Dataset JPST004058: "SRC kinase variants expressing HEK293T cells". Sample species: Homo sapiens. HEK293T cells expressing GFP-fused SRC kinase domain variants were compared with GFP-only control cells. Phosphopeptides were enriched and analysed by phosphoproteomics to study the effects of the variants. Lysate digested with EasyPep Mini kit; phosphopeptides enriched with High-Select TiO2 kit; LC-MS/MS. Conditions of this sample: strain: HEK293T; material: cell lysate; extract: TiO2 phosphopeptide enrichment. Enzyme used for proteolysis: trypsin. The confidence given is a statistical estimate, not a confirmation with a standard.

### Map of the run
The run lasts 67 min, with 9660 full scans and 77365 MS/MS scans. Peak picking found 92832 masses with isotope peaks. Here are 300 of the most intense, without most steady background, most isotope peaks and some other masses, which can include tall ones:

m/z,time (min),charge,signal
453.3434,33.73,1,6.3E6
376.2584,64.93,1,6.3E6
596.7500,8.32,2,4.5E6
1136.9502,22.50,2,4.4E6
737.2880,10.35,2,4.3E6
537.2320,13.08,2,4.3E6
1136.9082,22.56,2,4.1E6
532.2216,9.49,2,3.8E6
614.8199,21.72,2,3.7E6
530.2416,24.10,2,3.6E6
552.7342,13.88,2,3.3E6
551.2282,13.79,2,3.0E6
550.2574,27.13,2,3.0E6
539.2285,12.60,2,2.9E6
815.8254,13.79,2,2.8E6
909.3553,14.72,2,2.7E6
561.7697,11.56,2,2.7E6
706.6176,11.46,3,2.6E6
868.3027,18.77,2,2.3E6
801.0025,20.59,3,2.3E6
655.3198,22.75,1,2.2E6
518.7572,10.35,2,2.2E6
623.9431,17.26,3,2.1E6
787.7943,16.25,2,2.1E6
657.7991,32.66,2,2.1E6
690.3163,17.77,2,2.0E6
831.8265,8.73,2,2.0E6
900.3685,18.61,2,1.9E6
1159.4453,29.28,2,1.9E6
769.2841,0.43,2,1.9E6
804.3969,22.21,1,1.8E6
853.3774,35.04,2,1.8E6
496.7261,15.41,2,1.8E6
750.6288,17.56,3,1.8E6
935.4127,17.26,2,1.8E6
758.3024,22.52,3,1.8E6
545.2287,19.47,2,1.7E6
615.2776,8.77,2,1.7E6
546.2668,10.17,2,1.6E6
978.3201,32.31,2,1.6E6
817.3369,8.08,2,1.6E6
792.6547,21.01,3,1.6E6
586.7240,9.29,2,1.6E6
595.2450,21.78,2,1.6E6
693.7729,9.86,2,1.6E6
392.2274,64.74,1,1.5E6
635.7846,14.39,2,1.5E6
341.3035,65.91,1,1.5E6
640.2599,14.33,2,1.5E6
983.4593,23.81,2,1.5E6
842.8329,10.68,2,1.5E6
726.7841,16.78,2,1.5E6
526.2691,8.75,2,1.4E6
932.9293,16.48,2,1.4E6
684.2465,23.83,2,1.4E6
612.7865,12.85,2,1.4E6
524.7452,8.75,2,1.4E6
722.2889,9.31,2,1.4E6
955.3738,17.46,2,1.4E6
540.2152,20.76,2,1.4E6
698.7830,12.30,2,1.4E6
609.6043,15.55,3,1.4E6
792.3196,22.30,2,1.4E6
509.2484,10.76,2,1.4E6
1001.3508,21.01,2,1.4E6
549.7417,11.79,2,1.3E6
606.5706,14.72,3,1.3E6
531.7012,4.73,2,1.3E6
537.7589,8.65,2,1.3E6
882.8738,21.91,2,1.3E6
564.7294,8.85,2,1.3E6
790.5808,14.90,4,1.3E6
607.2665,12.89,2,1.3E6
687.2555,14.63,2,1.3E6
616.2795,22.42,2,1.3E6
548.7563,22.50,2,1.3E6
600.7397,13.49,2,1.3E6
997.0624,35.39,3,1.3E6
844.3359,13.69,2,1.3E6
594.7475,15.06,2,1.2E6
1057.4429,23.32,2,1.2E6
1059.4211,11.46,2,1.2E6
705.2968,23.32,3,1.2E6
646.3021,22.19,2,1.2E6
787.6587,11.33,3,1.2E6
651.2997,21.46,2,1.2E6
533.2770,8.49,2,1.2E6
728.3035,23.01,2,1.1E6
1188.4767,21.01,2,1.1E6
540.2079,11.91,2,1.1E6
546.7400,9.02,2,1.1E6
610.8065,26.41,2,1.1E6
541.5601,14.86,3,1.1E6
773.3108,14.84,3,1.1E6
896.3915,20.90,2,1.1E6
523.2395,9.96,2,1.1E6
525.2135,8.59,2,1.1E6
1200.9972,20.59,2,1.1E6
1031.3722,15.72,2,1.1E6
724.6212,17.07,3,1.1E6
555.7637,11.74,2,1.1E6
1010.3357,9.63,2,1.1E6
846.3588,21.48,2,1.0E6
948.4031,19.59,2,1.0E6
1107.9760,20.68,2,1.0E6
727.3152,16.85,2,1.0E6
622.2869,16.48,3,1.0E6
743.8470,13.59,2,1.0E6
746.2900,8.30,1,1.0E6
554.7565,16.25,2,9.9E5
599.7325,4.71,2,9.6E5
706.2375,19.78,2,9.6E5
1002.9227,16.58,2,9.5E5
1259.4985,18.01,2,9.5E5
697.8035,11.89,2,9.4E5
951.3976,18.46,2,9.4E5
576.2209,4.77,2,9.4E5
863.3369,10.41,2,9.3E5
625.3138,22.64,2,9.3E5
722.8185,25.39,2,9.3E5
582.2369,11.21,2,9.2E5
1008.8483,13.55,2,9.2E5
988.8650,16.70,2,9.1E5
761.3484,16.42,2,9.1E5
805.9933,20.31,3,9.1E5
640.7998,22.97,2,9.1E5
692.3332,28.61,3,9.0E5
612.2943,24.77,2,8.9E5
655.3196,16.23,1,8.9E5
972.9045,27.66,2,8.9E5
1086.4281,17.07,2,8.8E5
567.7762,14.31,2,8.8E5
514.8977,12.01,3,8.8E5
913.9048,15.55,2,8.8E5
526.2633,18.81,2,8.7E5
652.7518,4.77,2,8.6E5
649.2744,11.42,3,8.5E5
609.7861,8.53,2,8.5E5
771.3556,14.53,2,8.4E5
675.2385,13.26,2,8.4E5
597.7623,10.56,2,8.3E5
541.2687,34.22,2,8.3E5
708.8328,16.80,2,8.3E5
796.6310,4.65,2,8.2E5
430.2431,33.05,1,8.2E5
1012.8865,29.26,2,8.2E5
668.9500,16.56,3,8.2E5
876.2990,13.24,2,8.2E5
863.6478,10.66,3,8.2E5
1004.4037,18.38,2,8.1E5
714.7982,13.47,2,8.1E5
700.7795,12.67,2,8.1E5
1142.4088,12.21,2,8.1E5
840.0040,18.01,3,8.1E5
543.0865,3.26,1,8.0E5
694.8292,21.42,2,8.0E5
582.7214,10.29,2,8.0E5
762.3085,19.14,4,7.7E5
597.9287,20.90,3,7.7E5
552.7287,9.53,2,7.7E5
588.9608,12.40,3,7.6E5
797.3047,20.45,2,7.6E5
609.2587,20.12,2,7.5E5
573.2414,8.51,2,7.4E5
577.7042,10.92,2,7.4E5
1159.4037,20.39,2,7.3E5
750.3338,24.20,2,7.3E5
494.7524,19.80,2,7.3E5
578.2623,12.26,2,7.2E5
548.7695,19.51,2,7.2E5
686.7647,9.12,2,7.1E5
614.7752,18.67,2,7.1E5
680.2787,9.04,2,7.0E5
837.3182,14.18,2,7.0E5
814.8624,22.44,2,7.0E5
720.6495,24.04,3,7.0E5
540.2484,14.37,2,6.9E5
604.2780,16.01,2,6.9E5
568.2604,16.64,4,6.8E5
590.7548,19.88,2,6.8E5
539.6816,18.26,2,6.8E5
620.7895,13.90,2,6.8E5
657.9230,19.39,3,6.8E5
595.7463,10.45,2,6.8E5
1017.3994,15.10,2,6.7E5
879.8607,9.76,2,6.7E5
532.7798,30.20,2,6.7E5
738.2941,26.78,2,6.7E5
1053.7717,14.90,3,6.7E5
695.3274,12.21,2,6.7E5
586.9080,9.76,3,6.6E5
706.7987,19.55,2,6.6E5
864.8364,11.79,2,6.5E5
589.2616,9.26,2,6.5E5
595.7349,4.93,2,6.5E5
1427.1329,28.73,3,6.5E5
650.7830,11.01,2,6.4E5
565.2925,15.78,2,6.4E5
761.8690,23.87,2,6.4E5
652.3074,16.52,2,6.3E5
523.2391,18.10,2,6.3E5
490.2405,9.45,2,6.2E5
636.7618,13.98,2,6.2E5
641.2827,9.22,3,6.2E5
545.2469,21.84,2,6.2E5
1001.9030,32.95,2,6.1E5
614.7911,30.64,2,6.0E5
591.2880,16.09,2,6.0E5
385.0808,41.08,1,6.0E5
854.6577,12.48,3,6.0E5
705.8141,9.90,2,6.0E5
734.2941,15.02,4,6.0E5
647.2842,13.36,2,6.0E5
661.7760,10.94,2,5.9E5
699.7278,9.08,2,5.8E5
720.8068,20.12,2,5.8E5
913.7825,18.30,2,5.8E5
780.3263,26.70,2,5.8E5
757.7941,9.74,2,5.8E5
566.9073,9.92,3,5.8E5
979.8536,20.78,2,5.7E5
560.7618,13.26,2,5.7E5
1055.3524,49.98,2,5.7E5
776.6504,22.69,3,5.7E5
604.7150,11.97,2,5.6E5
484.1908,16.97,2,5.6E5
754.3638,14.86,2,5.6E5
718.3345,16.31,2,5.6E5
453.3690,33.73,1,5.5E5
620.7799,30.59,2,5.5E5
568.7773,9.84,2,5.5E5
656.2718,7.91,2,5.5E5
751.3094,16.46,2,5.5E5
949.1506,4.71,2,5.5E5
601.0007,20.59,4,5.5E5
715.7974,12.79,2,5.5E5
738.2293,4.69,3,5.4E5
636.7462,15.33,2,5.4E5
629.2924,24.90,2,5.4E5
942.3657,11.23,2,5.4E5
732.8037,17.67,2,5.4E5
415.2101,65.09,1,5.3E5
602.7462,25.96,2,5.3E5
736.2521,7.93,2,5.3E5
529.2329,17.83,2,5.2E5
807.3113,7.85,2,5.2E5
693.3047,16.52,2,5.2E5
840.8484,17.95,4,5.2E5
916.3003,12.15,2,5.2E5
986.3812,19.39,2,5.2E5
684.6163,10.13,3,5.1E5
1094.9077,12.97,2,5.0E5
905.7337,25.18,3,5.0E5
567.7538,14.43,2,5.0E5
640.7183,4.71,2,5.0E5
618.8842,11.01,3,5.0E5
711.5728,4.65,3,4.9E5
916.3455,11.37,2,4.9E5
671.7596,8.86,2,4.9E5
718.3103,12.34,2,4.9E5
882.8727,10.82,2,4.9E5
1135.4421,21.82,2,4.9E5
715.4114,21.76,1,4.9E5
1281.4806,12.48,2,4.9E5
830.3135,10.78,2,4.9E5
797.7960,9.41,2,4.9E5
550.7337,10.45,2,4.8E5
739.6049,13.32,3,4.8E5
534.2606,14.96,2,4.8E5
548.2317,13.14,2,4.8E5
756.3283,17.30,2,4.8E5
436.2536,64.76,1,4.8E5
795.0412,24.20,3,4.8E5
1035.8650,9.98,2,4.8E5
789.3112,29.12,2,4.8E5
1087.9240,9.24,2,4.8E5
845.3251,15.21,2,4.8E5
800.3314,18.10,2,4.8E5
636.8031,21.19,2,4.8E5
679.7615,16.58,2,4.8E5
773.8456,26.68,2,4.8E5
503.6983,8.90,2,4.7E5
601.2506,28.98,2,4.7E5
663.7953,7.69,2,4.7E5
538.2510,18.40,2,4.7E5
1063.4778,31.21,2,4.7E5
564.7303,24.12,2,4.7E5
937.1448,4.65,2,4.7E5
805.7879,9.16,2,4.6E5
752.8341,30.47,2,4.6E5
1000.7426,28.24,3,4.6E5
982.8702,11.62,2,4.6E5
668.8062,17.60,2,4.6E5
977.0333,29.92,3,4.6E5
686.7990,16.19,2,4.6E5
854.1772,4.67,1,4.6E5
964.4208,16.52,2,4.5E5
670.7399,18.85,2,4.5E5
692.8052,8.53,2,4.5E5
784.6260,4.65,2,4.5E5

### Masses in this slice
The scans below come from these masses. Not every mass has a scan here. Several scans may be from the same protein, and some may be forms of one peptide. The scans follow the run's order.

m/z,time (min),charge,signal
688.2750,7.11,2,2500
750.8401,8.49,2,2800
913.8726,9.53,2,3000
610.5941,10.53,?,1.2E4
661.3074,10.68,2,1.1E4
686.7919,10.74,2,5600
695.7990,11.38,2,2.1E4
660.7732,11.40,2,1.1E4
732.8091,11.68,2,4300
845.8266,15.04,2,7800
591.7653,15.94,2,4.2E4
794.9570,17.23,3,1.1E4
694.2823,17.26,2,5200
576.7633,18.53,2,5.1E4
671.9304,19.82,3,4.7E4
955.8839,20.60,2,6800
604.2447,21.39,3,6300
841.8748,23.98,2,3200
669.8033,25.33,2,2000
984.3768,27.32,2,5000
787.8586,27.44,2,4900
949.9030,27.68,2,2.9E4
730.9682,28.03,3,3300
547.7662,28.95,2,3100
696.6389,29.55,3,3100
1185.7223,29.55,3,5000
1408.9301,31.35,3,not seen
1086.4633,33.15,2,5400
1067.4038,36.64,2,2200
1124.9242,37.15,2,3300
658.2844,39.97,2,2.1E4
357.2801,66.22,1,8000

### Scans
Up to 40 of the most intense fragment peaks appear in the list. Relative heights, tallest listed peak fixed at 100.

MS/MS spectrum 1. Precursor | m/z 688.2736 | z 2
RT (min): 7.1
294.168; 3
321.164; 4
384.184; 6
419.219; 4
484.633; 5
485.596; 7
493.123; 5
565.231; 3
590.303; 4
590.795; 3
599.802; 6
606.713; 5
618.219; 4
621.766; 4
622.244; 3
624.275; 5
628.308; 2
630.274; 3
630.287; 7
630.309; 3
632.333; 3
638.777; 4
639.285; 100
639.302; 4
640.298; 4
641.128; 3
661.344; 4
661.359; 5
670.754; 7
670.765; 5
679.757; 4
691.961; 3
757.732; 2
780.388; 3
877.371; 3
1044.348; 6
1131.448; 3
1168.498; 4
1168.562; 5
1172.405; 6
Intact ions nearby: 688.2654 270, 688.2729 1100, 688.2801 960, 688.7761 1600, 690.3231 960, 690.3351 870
Best match: HRS[+79.9663]SS[+79.9663]LESQGK
How sure: very low
Not ruled out: HRS[+79.9663]S[+79.9663]SLESQGK (very low); HRSS[+79.9663]S[+79.9663]LESQGK (very low)
Source protein: FERM domain-containing protein 4A (FRMD4A, Q9P2Q2)
Ions assigned (top candidate): 419.219 (y4) | 661.344 (y6) | 294.168 (b2) | 1044.348 (b8) | 1172.405 (b9) | 1131.448 (b10-H3PO4) | 606.713 (b10-NH3++) | 639.285 (parent-H3PO4++) | 679.757 (parent-NH3++)

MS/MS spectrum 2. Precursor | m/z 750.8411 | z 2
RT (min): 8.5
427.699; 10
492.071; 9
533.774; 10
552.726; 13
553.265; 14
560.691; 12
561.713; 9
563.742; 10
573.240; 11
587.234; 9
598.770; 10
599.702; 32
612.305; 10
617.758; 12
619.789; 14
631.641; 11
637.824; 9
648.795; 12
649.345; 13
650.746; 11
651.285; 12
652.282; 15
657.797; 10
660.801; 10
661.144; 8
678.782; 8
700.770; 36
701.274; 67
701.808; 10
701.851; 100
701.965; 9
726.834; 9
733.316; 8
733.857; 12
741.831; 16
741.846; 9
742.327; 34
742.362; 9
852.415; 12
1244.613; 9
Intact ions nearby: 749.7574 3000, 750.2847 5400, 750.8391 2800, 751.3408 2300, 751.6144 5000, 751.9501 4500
Best match: KQGNS[+79.9663]QESSNTIK
How sure: low
Source protein: Fanconi anemia group J protein (BRIP1, Q9BX63), if the peptide is right
Ions assigned: 649.345 (y6) | 561.713 (b10-H2O++) | 701.851 (parent-H3PO4++) | 741.831 (parent-H2O++) | 742.327 (parent-NH3++)

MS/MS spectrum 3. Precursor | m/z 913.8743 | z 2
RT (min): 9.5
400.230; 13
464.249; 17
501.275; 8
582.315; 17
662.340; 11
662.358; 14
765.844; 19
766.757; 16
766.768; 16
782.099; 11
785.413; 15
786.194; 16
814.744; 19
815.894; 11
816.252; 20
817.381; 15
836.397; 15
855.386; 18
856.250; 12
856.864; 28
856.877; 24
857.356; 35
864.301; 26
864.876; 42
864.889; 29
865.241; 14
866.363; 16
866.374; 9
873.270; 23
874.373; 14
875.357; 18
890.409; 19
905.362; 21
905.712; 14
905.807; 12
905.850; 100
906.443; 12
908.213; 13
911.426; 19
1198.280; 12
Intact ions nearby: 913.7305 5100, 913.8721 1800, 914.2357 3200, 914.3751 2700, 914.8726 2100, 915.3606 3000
Best match: KRDSDAGSS[+79.9663]T[+79.9663]PTTSTR
How sure: very low
Not ruled out: KRDS[+79.9663]DAGSST[+79.9663]PTTSTR (very low); KRDS[+79.9663]DAGSS[+79.9663]TPTTSTR (very low); KRDS[+79.9663]DAGS[+79.9663]STPTTSTR (very low)
Source protein: SWI/SNF-related matrix-associated actin-dependent regulator of chromatin subfamily A member 4 (SMARCA4, P51532), if the peptide is right
Ions assigned (top candidate): 464.249 (y4) | 662.340 (y6) | 400.230 (b3) | 817.381 (b8) | 864.876 (parent-H3PO4++) | 905.362 (parent-NH3++)

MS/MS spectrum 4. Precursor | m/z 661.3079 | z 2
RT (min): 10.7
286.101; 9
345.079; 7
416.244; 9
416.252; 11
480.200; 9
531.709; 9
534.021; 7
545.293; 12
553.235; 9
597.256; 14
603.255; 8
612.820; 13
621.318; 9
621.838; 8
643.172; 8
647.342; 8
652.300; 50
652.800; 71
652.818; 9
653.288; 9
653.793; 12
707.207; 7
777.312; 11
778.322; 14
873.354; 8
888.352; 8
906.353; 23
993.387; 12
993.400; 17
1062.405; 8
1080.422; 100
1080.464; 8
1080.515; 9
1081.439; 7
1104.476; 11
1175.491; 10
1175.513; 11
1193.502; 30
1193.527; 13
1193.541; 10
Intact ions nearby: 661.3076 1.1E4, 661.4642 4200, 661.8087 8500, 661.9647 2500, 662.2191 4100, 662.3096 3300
Best match: KLSSETY[+79.9663]SQAK
How sure: very high
Source protein: RNA cytosine C(5)-methyltransferase NSUN2 (NSUN2, Q08J23)
Ions assigned: 777.312 (y6) | 906.353 (y7) | 993.387 (y8) | 1080.422 (y9) | 1193.502 (y10) | 597.256 (y10++) | 416.252 (b4) | 545.293 (b5) | 1175.491 (b10) | 888.352 (y7-H2O) | 1062.405 (y9-H2O) | 531.709 (y9-H2O++) | 652.300 (parent-H2O++) | 652.800 (parent-H2O++ isotope)

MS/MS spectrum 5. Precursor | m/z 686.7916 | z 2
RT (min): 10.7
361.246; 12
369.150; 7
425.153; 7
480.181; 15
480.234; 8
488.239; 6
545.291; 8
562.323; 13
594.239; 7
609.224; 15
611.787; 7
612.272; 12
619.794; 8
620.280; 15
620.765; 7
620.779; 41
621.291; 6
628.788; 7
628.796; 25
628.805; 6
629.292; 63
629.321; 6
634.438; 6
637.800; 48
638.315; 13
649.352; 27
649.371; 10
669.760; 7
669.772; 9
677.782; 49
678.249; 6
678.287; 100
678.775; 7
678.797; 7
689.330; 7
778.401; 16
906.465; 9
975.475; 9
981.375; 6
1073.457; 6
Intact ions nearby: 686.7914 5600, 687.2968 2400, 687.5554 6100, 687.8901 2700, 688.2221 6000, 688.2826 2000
Best match: QGNS[+79.9663]QESSNTIK
How sure: very high
Source protein: Fanconi anemia group J protein (BRIP1, Q9BX63)
Ions assigned: 361.246 (y3) | 562.323 (y5) | 649.352 (y6) | 778.401 (y7) | 906.465 (y8) | 1073.457 (y9) | 545.291 (y5-NH3) | 975.475 (y9-H3PO4) | 488.239 (y9-H3PO4++) | 369.150 (b4-H3PO4) | 637.800 (parent-H3PO4++) | 677.782 (parent-H2O++) | 678.287 (parent-NH3++)

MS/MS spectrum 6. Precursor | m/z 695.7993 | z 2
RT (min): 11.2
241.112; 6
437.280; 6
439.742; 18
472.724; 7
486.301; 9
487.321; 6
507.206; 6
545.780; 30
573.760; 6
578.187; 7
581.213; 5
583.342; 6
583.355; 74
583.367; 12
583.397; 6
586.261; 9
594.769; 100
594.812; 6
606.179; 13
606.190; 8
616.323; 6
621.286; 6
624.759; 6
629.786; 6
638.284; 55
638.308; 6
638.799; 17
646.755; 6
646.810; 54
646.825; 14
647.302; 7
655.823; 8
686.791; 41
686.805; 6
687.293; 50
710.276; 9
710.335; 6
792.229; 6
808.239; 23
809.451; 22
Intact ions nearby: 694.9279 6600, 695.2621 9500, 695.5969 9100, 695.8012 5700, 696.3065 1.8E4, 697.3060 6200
Best match: DSPDS[+79.9663]PEPPNKK
How sure: very high
Source protein: Integrator complex subunit 13 (INTS13, Q9NVM9)
Ions assigned: 486.301 (y4) | 583.355 (y5) | 809.451 (y7) | 594.769 (y10++) | 638.284 (y11++) | 808.239 (b7) | 439.742 (y8-H3PO4++) | 545.780 (y10-H3PO4++) | 573.760 (b11-H3PO4++) | 646.810 (parent-H3PO4++) | 686.791 (parent-H2O++) | 606.179 (internal-PDS[+79.9663]PE) | 687.293 (parent-H2O++ isotope)

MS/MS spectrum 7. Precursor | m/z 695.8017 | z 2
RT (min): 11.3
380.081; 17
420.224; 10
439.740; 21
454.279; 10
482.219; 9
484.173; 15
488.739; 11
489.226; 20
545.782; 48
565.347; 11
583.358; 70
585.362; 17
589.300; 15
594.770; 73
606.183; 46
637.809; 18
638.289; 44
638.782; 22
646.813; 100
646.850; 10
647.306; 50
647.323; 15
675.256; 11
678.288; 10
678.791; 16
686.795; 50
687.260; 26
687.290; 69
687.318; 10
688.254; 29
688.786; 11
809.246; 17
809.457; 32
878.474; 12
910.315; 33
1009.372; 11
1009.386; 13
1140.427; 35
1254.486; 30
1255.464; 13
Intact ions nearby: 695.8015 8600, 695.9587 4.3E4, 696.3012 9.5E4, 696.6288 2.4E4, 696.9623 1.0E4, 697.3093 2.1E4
Same precursor as scan 6 and at about the same time. The peaks in common include scan 6's y5, y7, y10++ and y11++.
Best match: DSPDS[+79.9663]PEPPNKK
How sure: low
Source protein: Integrator complex subunit 13 (INTS13, Q9NVM9), if the peptide is right
Ions assigned: 583.358 (y5) | 809.457 (y7) | 594.770 (y10++) | 638.289 (y11++) | 878.474 (y8-H3PO4) | 439.740 (y8-H3PO4++) | 545.782 (y10-H3PO4++) | 589.300 (y11-H3PO4++) | 484.173 (b5-H3PO4) | 646.813 (parent-H3PO4++) | 686.795 (parent-H2O++) | 687.290 (parent-NH3++) | 606.183 (internal-PDS[+79.9663]PE)

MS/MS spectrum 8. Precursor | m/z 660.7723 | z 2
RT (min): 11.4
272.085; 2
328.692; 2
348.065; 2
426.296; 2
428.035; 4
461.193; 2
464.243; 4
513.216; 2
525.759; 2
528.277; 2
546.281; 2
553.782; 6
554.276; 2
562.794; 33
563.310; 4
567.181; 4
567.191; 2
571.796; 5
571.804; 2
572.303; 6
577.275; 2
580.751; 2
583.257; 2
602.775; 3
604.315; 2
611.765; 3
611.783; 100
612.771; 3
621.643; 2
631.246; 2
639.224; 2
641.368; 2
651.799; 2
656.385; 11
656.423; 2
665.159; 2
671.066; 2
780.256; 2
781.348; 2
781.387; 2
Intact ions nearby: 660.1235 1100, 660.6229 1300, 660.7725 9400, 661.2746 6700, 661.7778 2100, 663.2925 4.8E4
Best match: S[+79.9663]KSS[+79.9663]DPDLRR
How sure: low
Not ruled out: S[+79.9663]KS[+79.9663]SDPDLRR (very low)
Source protein: Zinc finger C3H1 domain-containing protein (ZFC3H1, O60293)
Ions assigned (top candidate): 656.385 (y5) | 328.692 (y5++) | 513.216 (y8++) | 577.275 (y9++) | 665.159 (b5) | 426.296 (y3-H2O) | 461.193 (y7-NH3++) | 464.243 (y8-H3PO4++) | 528.277 (y9-H3PO4++) | 567.181 (b5-H3PO4) | 611.783 (parent-H3PO4++)

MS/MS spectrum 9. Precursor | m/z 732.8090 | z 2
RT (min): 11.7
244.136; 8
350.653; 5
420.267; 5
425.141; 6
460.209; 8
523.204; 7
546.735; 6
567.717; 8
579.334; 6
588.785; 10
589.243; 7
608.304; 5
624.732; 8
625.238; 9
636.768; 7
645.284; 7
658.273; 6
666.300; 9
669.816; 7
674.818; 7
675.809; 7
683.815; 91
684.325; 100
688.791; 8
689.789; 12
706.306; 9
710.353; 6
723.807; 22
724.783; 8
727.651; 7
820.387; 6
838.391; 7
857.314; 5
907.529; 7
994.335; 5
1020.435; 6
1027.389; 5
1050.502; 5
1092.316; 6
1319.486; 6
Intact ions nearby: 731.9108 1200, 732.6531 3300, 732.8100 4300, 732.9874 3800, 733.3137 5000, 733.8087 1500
Best match: SRSES[+79.9663]ETSTMAAK
How sure: high
Not ruled out: SRS[+79.9663]ESETSTMAAK (very low)
Source protein: Protein ARK2N (ARK2N, Q96B23)
Ions assigned (top candidate): 608.304 (y6) | 838.391 (y8) | 567.717 (y10++) | 244.136 (b2) | 460.209 (b4) | 857.314 (b7) | 523.204 (b9++) | 820.387 (y8-H2O) | 658.273 (b6-H3PO4) | 1027.389 (b9-H2O) | 683.815 (parent-H3PO4++) | 723.807 (parent-H2O++)

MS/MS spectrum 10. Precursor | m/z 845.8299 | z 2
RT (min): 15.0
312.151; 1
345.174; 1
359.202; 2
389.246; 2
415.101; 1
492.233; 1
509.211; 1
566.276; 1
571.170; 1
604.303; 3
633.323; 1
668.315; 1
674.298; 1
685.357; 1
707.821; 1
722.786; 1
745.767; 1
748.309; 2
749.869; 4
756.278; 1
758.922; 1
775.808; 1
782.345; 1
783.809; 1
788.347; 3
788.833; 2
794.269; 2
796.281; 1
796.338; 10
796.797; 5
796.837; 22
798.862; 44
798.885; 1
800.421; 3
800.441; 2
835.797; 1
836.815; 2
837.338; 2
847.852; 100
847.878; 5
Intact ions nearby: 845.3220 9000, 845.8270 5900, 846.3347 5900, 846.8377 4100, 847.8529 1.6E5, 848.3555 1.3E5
Best match: VKLDDDS[+79.9663]DDDEESK picked at isotope +1
How sure: low
Not ruled out: VKLDDDSDDDEES[+79.9663]K picked at isotope +1 (very low)
Source protein: Splicing factor, suppressor of white-apricot homolog (SFSWAP, Q12872), if the peptide is right
Ions assigned (top candidate): 492.233 (y4) | 345.174 (y3-H2O) | 668.315 (b6-H2O) | 796.338 (parent-H3PO4++) | 836.815 (parent-NH3++) | 796.837 (parent-H3PO4++ isotope)

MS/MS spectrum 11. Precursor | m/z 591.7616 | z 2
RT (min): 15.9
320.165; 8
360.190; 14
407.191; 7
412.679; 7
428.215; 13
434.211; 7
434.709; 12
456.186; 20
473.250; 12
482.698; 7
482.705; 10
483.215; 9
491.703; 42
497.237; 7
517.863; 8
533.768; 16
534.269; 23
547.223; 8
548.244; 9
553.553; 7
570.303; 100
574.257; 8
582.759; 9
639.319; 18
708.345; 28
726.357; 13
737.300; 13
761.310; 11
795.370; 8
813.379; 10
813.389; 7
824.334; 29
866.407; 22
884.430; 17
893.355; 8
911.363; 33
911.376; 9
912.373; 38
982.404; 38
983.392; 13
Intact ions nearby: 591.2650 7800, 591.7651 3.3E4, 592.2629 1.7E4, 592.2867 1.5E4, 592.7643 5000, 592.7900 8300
Best match: SLASSS[+79.9663]PPGSGR
How sure: very high
Source protein: Liprin-alpha-1 (PPFIA1, Q13136)
Ions assigned: 473.250 (y5) | 570.303 (y6) | 737.300 (y7) | 824.334 (y8) | 911.363 (y9) | 456.186 (y9++) | 982.404 (y10) | 491.703 (y10++) | 548.244 (y11++) | 639.319 (y7-H3PO4) | 320.165 (y7-H3PO4++) | 726.357 (y8-H3PO4) | 813.389 (y9-H3PO4) | 893.355 (y9-H2O) | 407.191 (y9-H3PO4++) | 884.430 (y10-H3PO4) | 482.698 (y10-H2O++) | 428.215 (b5-H2O) | 582.759 (parent-H2O++) | 912.373 (y9 isotope)

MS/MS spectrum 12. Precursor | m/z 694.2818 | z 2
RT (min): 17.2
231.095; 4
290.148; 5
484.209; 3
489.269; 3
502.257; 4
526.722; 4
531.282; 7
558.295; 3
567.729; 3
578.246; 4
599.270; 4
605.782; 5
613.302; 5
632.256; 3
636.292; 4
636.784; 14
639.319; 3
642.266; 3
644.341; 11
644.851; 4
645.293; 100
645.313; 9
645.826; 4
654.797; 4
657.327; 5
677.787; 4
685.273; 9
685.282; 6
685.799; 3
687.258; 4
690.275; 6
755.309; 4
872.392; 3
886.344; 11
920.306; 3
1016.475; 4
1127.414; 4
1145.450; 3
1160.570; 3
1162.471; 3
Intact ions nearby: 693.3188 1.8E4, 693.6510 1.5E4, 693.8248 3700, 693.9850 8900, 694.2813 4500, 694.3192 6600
Best match: KDEEMGS[+79.9663]LQDR
How sure: very high
Source protein: Centrosomal protein of 128 kDa (CEP128, Q6ZU80)
Ions assigned: 290.148 (y2) | 531.282 (y4) | 755.309 (y6) | 886.344 (y7) | 690.275 (b6) | 657.327 (y6-H3PO4) | 1127.414 (y9-NH3) | 484.209 (b4-H2O) | 872.392 (b8-H3PO4) | 645.293 (parent-H3PO4++) | 685.273 (parent-H2O++)

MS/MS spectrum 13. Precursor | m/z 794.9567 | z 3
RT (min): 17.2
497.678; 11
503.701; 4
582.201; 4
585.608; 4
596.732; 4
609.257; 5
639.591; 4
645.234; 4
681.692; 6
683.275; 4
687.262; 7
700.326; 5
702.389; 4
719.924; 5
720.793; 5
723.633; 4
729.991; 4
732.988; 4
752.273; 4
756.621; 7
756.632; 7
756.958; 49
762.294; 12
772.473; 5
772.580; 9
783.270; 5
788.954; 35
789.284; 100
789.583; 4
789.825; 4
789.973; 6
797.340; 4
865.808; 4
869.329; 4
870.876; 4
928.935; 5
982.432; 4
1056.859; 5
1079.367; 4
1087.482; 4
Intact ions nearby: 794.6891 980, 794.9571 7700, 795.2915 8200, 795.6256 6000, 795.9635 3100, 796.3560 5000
Best match: no confident match

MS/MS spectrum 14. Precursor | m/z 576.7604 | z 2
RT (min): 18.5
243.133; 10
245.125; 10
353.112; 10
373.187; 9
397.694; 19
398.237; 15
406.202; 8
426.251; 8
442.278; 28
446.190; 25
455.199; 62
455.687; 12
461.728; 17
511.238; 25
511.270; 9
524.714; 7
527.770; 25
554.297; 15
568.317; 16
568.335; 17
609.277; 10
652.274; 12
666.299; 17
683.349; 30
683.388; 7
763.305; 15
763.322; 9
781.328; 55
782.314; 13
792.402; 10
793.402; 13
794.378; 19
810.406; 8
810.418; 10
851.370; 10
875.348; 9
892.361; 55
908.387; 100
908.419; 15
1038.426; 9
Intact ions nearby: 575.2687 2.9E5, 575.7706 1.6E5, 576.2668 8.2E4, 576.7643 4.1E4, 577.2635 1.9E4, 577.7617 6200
Best match: MIGAQSS[+79.9663]PGPK
How sure: moderate
Not ruled out: MIGAQS[+79.9663]SPGPK (very low)
Source protein: Triple functional domain protein (TRIO, O75962)
Ions assigned (top candidate): 398.237 (y4) | 652.274 (y6) | 851.370 (y8) | 908.387 (y9) | 511.238 (y10++) | 373.187 (b4) | 554.297 (y6-H3PO4) | 763.305 (y7-NH3) | 810.406 (y9-H3PO4) | 446.190 (y9-NH3++) | 908.419 (b10-H3PO4) | 527.770 (parent-H3PO4++)

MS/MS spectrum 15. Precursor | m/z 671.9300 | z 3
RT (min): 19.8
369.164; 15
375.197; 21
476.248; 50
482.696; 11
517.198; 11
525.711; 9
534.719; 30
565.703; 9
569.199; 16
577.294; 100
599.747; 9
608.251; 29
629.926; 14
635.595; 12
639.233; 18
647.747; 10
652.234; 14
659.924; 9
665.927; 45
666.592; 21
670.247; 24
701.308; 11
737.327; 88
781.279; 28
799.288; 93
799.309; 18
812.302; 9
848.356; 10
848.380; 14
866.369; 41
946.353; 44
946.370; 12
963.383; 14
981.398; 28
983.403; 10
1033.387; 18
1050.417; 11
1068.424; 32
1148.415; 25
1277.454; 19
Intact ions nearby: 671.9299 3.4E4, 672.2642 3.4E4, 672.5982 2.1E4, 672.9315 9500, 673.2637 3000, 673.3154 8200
Best match: KS[+79.9663]SADTEFSDEC[+57.0215]TTAER
How sure: low
Not ruled out: KSS[+79.9663]ADTEFSDEC[+57.0215]TTAER (low)
Source protein: 3'-5' RNA helicase YTHDC2 (YTHDC2, Q9H6S0)
Ions assigned (top candidate): 375.197 (y3) | 476.248 (y4) | 577.294 (y5) | 737.327 (y6) | 369.164 (y6++) | 866.369 (y7) | 981.398 (y8) | 1068.424 (y9) | 534.719 (y9++) | 608.251 (y10++) | 569.199 (b5) | 670.247 (b6) | 799.288 (b7) | 946.353 (b8) | 1033.387 (b9) | 517.198 (b9++) | 1148.415 (b10) | 1277.454 (b11) | 639.233 (b11++) | 848.356 (y7-H2O) | 963.383 (y8-H2O) | 482.696 (y8-NH3++) | 525.711 (y9-H2O++) | 599.747 (y10-NH3++) | 652.234 (b6-H2O) | 701.308 (b7-H3PO4) | 781.279 (b7-H2O) | 848.380 (b8-H3PO4) | 565.703 (b10-H2O++) | 665.927 (parent-H2O+++)

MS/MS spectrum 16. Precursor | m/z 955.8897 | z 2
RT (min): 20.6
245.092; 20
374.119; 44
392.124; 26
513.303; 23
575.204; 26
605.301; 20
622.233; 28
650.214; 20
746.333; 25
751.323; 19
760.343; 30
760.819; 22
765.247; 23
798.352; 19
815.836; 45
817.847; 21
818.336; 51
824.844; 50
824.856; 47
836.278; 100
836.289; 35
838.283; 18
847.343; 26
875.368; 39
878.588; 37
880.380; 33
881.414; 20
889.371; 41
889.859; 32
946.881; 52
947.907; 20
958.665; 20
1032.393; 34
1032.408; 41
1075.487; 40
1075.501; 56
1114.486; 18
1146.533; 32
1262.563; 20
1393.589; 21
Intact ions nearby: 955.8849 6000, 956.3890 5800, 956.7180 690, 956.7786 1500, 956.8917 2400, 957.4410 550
Best match: FEEESKEPVADEEEED
How sure: very high
Source protein: Methylosome subunit pICln (CLNS1A, P54105)
Ions assigned: 392.124 (y3) | 650.214 (y5) | 765.247 (y6) | 836.278 (y7) | 1032.393 (y9) | 817.847 (y14++) | 622.233 (b5) | 1075.487 (b9) | 1146.533 (b10) | 824.844 (b14++) | 889.371 (b15++) | 374.119 (y3-H2O) | 751.323 (b13-H2O++) | 815.836 (b14-H2O++) | 880.380 (b15-H2O++) | 946.881 (parent-H2O++)

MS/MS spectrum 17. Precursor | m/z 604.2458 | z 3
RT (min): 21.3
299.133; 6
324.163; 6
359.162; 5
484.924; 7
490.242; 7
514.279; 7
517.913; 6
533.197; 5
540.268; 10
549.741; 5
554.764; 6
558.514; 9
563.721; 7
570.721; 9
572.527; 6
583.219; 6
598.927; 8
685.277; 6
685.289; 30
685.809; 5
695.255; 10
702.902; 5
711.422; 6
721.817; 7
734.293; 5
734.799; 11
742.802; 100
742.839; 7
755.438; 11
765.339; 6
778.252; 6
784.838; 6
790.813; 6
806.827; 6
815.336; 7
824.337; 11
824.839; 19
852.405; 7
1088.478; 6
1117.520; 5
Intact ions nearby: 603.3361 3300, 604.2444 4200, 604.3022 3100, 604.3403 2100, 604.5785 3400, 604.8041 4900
Best match: YYDSRPGGYGY[+79.9663]GYGR
How sure: low
Not ruled out: YYDSRPGGYGYGY[+79.9663]GR (low)
Source protein: RNA-binding protein 3 (RBM3, P98179)
Ions assigned (top candidate): 695.255 (y5) | 563.721 (y10++) | 742.802 (y13++) | 824.337 (y14++) | 685.289 (b5) | 734.293 (y13-NH3++) | 815.336 (y14-H2O++) | 549.741 (b10-H2O++) | 824.839 (y14++ isotope)

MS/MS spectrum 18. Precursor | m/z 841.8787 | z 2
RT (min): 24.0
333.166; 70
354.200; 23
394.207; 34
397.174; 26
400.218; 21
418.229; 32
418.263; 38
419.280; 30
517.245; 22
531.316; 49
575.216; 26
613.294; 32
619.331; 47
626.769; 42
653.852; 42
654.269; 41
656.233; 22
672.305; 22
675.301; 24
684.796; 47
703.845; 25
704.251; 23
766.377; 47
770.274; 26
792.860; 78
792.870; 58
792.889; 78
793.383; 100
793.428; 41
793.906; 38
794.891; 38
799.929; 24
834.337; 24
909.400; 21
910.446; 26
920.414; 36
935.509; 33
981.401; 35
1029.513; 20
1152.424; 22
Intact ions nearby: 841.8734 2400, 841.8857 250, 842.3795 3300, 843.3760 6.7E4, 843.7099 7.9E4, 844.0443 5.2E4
Best match: YDS[+79.9663]PINSASHIPSSK
How sure: high
Source protein: Actin-binding LIM protein 1 (ABLIM1, O14639)
Ions assigned: 418.229 (y4) | 531.316 (y5) | 619.331 (y12++) | 656.233 (b5) | 770.274 (b6) | 1152.424 (b10) | 400.218 (y4-H2O) | 672.305 (b6-H3PO4) | 792.889 (parent-H3PO4++)

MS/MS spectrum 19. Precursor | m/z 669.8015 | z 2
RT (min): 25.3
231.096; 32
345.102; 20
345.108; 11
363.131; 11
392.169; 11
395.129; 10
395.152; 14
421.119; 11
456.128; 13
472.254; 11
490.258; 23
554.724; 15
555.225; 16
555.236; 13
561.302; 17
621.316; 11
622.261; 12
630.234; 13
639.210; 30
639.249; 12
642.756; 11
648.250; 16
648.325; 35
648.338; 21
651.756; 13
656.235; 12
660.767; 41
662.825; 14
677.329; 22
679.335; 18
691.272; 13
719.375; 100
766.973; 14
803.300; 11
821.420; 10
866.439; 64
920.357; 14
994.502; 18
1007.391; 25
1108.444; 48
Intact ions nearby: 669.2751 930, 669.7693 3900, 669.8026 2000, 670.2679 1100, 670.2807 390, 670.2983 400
Best match: DN[+0.9840]NQFASASLDR
How sure: low
Not ruled out: DNN[+0.9840]QFASASLDR (low)
Source protein: Coatomer subunit beta' (COPB2, P35606)
Ions assigned (top candidate): 490.258 (y4) | 561.302 (y5) | 648.325 (y6) | 719.375 (y7) | 866.439 (y8) | 994.502 (y9) | 345.102 (b3) | 691.272 (b6) | 472.254 (y4-H2O) | 456.128 (b4-NH3)

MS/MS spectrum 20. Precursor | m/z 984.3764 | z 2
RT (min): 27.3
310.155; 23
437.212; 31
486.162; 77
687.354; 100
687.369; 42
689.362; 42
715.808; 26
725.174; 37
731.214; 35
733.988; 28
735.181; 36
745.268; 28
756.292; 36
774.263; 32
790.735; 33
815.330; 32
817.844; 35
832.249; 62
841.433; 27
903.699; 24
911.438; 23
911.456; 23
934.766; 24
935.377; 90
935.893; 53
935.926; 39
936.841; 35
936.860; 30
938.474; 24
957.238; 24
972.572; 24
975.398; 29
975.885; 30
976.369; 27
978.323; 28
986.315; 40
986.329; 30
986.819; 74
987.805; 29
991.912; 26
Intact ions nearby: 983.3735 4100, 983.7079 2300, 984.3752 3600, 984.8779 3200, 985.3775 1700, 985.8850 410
Best match: WSVASRPGS[+79.9663]QEGC[+57.0215]YSGC[+57.0215]
How sure: low
Not ruled out: WSVASRPGSQEGC[+57.0215]YS[+79.9663]GC[+57.0215] (very low)
Source protein: Afadin- and alpha-actinin-binding protein (SSX2IP, Q9Y2D8), if the peptide is right
Ions assigned (top candidate): 486.162 (y4) | 832.249 (y7) | 687.354 (b6) | 841.433 (b8) | 817.844 (b15-H3PO4++) | 935.377 (parent-H3PO4++)

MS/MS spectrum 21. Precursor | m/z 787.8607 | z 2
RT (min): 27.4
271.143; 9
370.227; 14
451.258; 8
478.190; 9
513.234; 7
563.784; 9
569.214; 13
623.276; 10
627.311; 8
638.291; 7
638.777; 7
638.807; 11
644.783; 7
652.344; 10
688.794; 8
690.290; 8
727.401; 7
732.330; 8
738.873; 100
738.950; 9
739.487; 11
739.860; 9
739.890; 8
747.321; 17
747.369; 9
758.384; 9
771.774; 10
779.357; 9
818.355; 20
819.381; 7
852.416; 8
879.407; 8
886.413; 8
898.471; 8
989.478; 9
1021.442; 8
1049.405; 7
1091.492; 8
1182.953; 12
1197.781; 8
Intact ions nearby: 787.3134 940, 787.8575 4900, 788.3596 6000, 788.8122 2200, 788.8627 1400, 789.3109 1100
Best match: LSEGPAAMAGPGS[+79.9663]PPR
How sure: high
Source protein: AP-4 complex accessory subunit RUSC2 (RUSC2, Q8N2Y8)
Ions assigned: 690.290 (y6) | 747.321 (y7) | 818.355 (y8) | 1091.492 (y11) | 623.276 (y13++) | 638.807 (y14-H3PO4++) | 738.873 (parent-H3PO4++) | 779.357 (parent-NH3++)

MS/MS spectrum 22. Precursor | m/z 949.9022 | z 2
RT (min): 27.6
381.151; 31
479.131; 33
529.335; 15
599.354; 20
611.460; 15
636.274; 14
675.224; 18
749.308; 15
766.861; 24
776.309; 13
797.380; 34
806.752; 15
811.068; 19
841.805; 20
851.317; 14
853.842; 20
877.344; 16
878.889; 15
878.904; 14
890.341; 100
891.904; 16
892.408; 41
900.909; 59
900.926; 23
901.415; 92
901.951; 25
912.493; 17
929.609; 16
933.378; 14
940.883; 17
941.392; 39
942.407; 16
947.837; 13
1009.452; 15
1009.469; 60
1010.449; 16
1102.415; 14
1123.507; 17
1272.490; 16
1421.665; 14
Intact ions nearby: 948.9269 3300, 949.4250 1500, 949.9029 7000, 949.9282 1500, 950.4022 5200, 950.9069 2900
Best match: SHSS[+79.9663]PSLNPDTS[+79.9663]PITAK
How sure: low
Not ruled out: S[+79.9663]HSSPSLNPDTS[+79.9663]PITAK (very low); SHS[+79.9663]SPSLNPDTS[+79.9663]PITAK (very low)
Source protein: PH and SEC7 domain-containing protein 3 (PSD3, Q9NYI0), if the peptide is right
Ions assigned (top candidate): 529.335 (y5) | 797.380 (y7) | 1009.452 (y9) | 1123.507 (y10) | 479.131 (b4) | 776.309 (b7) | 890.341 (b8) | 1102.415 (b10) | 381.151 (b4-H3PO4) | 1272.490 (b12-H3PO4) | 900.909 (parent-H3PO4++) | 940.883 (parent-H2O++) | 941.392 (parent-NH3++) | 901.415 (parent-H3PO4++ isotope) | 1010.449 (y9 isotope)

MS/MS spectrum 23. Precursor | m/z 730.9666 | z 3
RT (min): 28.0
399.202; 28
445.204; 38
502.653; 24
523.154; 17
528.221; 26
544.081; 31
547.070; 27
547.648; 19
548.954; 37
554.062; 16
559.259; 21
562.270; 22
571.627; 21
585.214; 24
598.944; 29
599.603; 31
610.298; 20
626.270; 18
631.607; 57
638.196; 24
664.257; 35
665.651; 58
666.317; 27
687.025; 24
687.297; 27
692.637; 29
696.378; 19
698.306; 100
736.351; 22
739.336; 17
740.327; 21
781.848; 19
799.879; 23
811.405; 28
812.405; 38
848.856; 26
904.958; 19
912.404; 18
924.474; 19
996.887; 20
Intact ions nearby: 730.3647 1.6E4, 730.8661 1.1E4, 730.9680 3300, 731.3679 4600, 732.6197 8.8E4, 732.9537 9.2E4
Best match: S[+79.9663]LS[+79.9663]QGSTNSNMLDVQGGAHK
How sure: very low
Not ruled out: S[+79.9663]LSQGS[+79.9663]TNSNMLDVQGGAHK (very low); SLS[+79.9663]QGS[+79.9663]TNSNMLDVQGGAHK (very low)
Source protein: Rap guanine nucleotide exchange factor 6 (RAPGEF6, Q8TEU7), if the peptide is right
Ions assigned (top candidate): 696.378 (y7) | 811.405 (y8) | 924.474 (y9) | 736.351 (y14++) | 799.879 (y16-NH3++) | 698.306 (parent-H3PO4+++)

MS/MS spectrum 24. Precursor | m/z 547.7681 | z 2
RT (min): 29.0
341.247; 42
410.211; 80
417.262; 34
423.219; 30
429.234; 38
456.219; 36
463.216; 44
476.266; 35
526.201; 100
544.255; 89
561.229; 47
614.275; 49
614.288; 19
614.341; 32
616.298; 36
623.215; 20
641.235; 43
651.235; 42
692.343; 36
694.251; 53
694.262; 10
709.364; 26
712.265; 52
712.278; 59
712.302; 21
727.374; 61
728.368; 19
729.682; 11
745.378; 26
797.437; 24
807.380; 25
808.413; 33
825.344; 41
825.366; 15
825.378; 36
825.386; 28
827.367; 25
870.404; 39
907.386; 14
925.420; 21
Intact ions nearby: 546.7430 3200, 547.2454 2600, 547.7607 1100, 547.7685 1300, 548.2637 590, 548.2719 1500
Best match: GLVLADSS[+79.9663]PR
How sure: moderate
Not ruled out: GLVLADS[+79.9663]SPR (very low)
Source protein: Junctional cadherin 5-associated protein (JCAD, Q9P266)
Ions assigned (top candidate): 526.201 (y4) | 641.235 (y5) | 712.265 (y6) | 825.344 (y7) | 623.215 (y5-H2O) | 614.288 (y6-H3PO4) | 694.251 (y6-H2O) | 727.374 (y7-H3PO4) | 907.386 (y8-NH3)

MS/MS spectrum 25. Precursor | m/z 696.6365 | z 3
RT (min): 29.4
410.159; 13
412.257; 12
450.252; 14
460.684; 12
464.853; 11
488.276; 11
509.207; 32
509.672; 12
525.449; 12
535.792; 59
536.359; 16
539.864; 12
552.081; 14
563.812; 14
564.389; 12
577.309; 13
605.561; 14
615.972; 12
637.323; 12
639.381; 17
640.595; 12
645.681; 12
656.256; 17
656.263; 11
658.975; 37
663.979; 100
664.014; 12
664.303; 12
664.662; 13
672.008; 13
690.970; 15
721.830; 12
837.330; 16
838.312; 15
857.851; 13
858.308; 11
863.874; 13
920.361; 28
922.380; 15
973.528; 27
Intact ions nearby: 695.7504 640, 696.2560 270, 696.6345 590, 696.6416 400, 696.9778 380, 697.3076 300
Best match: SGRS[+79.9663]PTGNT[+79.9663]PPVIDSVSEK
How sure: low
Not ruled out: S[+79.9663]GRSPTGNT[+79.9663]PPVIDSVSEK (very low); S[+79.9663]GRS[+79.9663]PTGNTPPVIDSVSEK (very low); SGRSPT[+79.9663]GNT[+79.9663]PPVIDSVSEK (very low)
Source protein: Adenomatous polyposis coli protein (APC, P25054)
Ions assigned (top candidate): 973.528 (y9) | 535.792 (y10++) | 837.330 (b8) | 509.672 (b9++) | 656.263 (b12++) | 577.309 (y11-H3PO4++) | 410.159 (b8-H2O++) | 920.361 (b9-H3PO4) | 460.684 (b9-H3PO4++) | 509.207 (b10-H3PO4++) | 663.979 (parent-H3PO4+++) | 690.970 (parent-NH3+++)

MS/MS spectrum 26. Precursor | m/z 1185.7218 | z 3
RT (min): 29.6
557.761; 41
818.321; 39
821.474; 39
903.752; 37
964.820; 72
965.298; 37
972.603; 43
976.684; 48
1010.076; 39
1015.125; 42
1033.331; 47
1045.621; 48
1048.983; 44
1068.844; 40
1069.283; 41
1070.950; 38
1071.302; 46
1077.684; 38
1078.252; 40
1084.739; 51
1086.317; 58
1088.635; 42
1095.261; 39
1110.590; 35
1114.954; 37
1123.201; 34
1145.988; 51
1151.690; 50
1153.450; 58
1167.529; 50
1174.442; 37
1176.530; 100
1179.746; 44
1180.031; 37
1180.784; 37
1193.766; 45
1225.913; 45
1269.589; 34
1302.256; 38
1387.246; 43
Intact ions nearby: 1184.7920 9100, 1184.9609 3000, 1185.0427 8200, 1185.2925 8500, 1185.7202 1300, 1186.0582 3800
Best match: none found

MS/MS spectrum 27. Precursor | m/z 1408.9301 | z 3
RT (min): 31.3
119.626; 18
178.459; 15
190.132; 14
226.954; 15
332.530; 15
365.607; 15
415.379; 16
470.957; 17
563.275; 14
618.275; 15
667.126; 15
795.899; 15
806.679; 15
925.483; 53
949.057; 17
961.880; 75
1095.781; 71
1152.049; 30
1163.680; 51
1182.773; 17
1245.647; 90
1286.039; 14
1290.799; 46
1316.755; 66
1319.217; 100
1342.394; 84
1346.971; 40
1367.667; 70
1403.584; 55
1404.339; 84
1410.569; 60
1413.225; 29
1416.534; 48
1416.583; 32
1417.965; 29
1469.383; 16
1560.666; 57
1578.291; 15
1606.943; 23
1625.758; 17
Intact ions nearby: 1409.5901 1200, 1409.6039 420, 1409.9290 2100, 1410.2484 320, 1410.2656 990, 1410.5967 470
Best match: unassigned

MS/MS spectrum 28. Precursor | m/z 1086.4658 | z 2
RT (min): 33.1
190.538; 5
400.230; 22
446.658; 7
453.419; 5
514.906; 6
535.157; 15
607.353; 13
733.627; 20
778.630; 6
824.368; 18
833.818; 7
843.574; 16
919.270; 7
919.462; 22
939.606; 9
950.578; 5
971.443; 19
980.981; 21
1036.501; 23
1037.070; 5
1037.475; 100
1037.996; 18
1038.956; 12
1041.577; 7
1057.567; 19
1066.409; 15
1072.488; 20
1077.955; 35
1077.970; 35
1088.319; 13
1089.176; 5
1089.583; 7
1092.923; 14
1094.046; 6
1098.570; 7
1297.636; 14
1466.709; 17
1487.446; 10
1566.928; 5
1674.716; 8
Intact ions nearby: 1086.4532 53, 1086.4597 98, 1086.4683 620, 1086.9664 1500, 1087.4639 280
Best match: GGLNTPLHES[+79.9663]DFSGVT[+79.9663]PQR
How sure: low
Source protein: Cell division cycle 5-like protein (CDC5L, Q99459), if the peptide is right
Ions assigned: 400.230 (y3) | 824.368 (y7) | 971.443 (y8) | 919.462 (b9) | 1674.716 (b16-H3PO4) | 1037.475 (parent-H3PO4++) | 1077.955 (parent-NH3++)

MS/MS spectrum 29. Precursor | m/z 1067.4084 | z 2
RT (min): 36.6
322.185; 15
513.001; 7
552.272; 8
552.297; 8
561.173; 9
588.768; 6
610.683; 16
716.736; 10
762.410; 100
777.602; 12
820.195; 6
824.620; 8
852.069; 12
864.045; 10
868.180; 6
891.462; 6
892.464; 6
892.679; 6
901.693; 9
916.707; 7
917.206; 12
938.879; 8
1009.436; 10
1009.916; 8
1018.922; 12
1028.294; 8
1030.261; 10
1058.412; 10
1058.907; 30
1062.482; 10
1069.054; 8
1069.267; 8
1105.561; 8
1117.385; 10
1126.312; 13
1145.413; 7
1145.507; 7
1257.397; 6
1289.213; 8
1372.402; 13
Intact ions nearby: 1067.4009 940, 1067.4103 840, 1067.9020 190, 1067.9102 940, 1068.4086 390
Best match: EEEEDS[+79.9663]DDDVEPITEFR
How sure: moderate
Source protein: Methylosome subunit pICln (CLNS1A, P54105), if the peptide is right
Ions assigned: 322.185 (y2) | 552.272 (y4) | 762.410 (y6) | 891.462 (y7) | 1105.561 (y9) | 1372.402 (b11) | 1058.412 (parent-H2O++) | 1058.907 (parent-NH3++) | 892.464 (y7 isotope)

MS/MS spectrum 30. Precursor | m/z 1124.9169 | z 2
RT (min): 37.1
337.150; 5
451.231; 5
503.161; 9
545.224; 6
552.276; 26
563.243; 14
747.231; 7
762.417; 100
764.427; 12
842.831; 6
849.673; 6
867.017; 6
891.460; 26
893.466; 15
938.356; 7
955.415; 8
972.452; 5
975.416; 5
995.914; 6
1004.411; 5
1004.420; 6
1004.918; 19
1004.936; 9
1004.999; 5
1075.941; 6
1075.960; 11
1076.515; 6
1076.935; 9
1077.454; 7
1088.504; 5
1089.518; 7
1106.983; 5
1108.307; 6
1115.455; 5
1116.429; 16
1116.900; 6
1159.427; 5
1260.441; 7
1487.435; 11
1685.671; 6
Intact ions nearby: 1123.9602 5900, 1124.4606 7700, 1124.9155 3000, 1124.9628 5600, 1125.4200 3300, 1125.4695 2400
Best match: DEEEEDS[+79.9663]DDDVEPITEFR
How sure: high
Source protein: Methylosome subunit pICln (CLNS1A, P54105)
Ions assigned: 451.231 (y3) | 552.276 (y4) | 762.417 (y6) | 891.460 (y7) | 938.356 (y15++) | 503.161 (b4) | 747.231 (b6) | 1487.435 (b12) | 1075.941 (parent-H3PO4++)

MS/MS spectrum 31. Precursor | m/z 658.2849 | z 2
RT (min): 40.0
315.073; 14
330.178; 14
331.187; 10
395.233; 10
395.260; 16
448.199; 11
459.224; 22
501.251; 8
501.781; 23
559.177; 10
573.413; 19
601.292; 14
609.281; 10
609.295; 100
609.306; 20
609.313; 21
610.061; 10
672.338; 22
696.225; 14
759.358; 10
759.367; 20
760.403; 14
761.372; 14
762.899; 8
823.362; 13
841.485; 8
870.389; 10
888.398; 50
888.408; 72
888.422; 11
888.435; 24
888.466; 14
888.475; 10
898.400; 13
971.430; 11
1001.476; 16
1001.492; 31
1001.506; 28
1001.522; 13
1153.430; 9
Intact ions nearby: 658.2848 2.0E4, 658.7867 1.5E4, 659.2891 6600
Best match: S[+79.9663]FLESNYFTK
How sure: very high
Source protein: Zinc finger C3H1 domain-containing protein (ZFC3H1, O60293)
Ions assigned: 395.233 (y3) | 672.338 (y5) | 759.367 (y6) | 888.408 (y7) | 1001.492 (y8) | 501.251 (y8++) | 315.073 (b2) | 330.178 (b3-H3PO4) | 459.224 (b4-H3PO4) | 823.362 (b7-H3PO4) | 609.295 (parent-H3PO4++)

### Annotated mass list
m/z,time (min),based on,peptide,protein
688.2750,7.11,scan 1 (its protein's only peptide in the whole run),HRS[+79.9663]SS[+79.9663]LESQGK (site uncertain),FRMD4A (rests on one peptide)
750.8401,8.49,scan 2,KQGNS[+79.9663]QESSNTIK (uncertain),"BRIP1, if the peptide is right"
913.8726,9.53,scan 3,KRDSDAGSS[+79.9663]T[+79.9663]PTTSTR (only a guess),"SMARCA4, if the peptide is right"
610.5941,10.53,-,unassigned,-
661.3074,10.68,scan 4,KLSSETY[+79.9663]SQAK,NSUN2
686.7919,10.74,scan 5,QGNS[+79.9663]QESSNTIK,BRIP1
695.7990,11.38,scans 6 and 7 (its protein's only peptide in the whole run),DSPDS[+79.9663]PEPPNKK,INTS13 (rests on one peptide)
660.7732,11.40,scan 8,S[+79.9663]KSS[+79.9663]DPDLRR (site uncertain),ZFC3H1
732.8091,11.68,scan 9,SRSES[+79.9663]ETSTMAAK (site uncertain),ARK2N
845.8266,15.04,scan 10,VKLDDDS[+79.9663]DDDEESK picked at isotope +1 (uncertain),"SFSWAP, if the peptide is right"
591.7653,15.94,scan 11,SLASSS[+79.9663]PPGSGR,PPFIA1
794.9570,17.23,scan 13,unassigned,-
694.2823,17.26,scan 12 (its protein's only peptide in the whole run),KDEEMGS[+79.9663]LQDR,CEP128 (rests on one peptide)
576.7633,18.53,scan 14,MIGAQSS[+79.9663]PGPK (site uncertain),TRIO
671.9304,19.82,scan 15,KS[+79.9663]SADTEFSDEC[+57.0215]TTAER (site uncertain),YTHDC2
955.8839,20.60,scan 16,FEEESKEPVADEEEED,CLNS1A
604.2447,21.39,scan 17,YYDSRPGGYGY[+79.9663]GYGR (site uncertain),RBM3
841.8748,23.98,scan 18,YDS[+79.9663]PINSASHIPSSK,ABLIM1
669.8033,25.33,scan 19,DN[+0.9840]NQFASASLDR (site uncertain),COPB2
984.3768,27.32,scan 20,WSVASRPGS[+79.9663]QEGC[+57.0215]YSGC[+57.0215] (only a guess),"SSX2IP, if the peptide is right"
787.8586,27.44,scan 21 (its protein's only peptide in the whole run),LSEGPAAMAGPGS[+79.9663]PPR,RUSC2 (rests on one peptide)
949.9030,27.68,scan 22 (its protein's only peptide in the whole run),SHSS[+79.9663]PSLNPDTS[+79.9663]PITAK (only a guess),"PSD3, if the peptide is right (rests on one peptide)"
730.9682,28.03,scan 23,S[+79.9663]LS[+79.9663]QGSTNSNMLDVQGGAHK (only a guess),"RAPGEF6, if the peptide is right"
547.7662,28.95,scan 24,GLVLADSS[+79.9663]PR (site uncertain),JCAD
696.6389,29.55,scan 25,SGRS[+79.9663]PTGNT[+79.9663]PPVIDSVSEK (site uncertain),APC
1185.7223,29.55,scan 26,unassigned,-
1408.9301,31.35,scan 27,unassigned,-
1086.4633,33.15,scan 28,GGLNTPLHES[+79.9663]DFSGVT[+79.9663]PQR (uncertain),"CDC5L, if the peptide is right"
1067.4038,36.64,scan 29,EEEEDS[+79.9663]DDDVEPITEFR (uncertain),"CLNS1A, if the peptide is right"
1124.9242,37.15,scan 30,DEEEEDS[+79.9663]DDDVEPITEFR,CLNS1A
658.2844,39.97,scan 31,S[+79.9663]FLESNYFTK,ZFC3H1
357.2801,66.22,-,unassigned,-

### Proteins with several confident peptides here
- Scans 8 and 31: 2 peptides of Zinc finger C3H1 domain-containing protein (ZFC3H1, O60293). These scans cover residues 500-509 and 1046-1055 of its 1989 residues.
- Scans 16 and 30: 2 peptides of Methylosome subunit pICln (CLNS1A, P54105). These scans cover residues 86-113 of its 237 residues. Scan 29 may belong here too.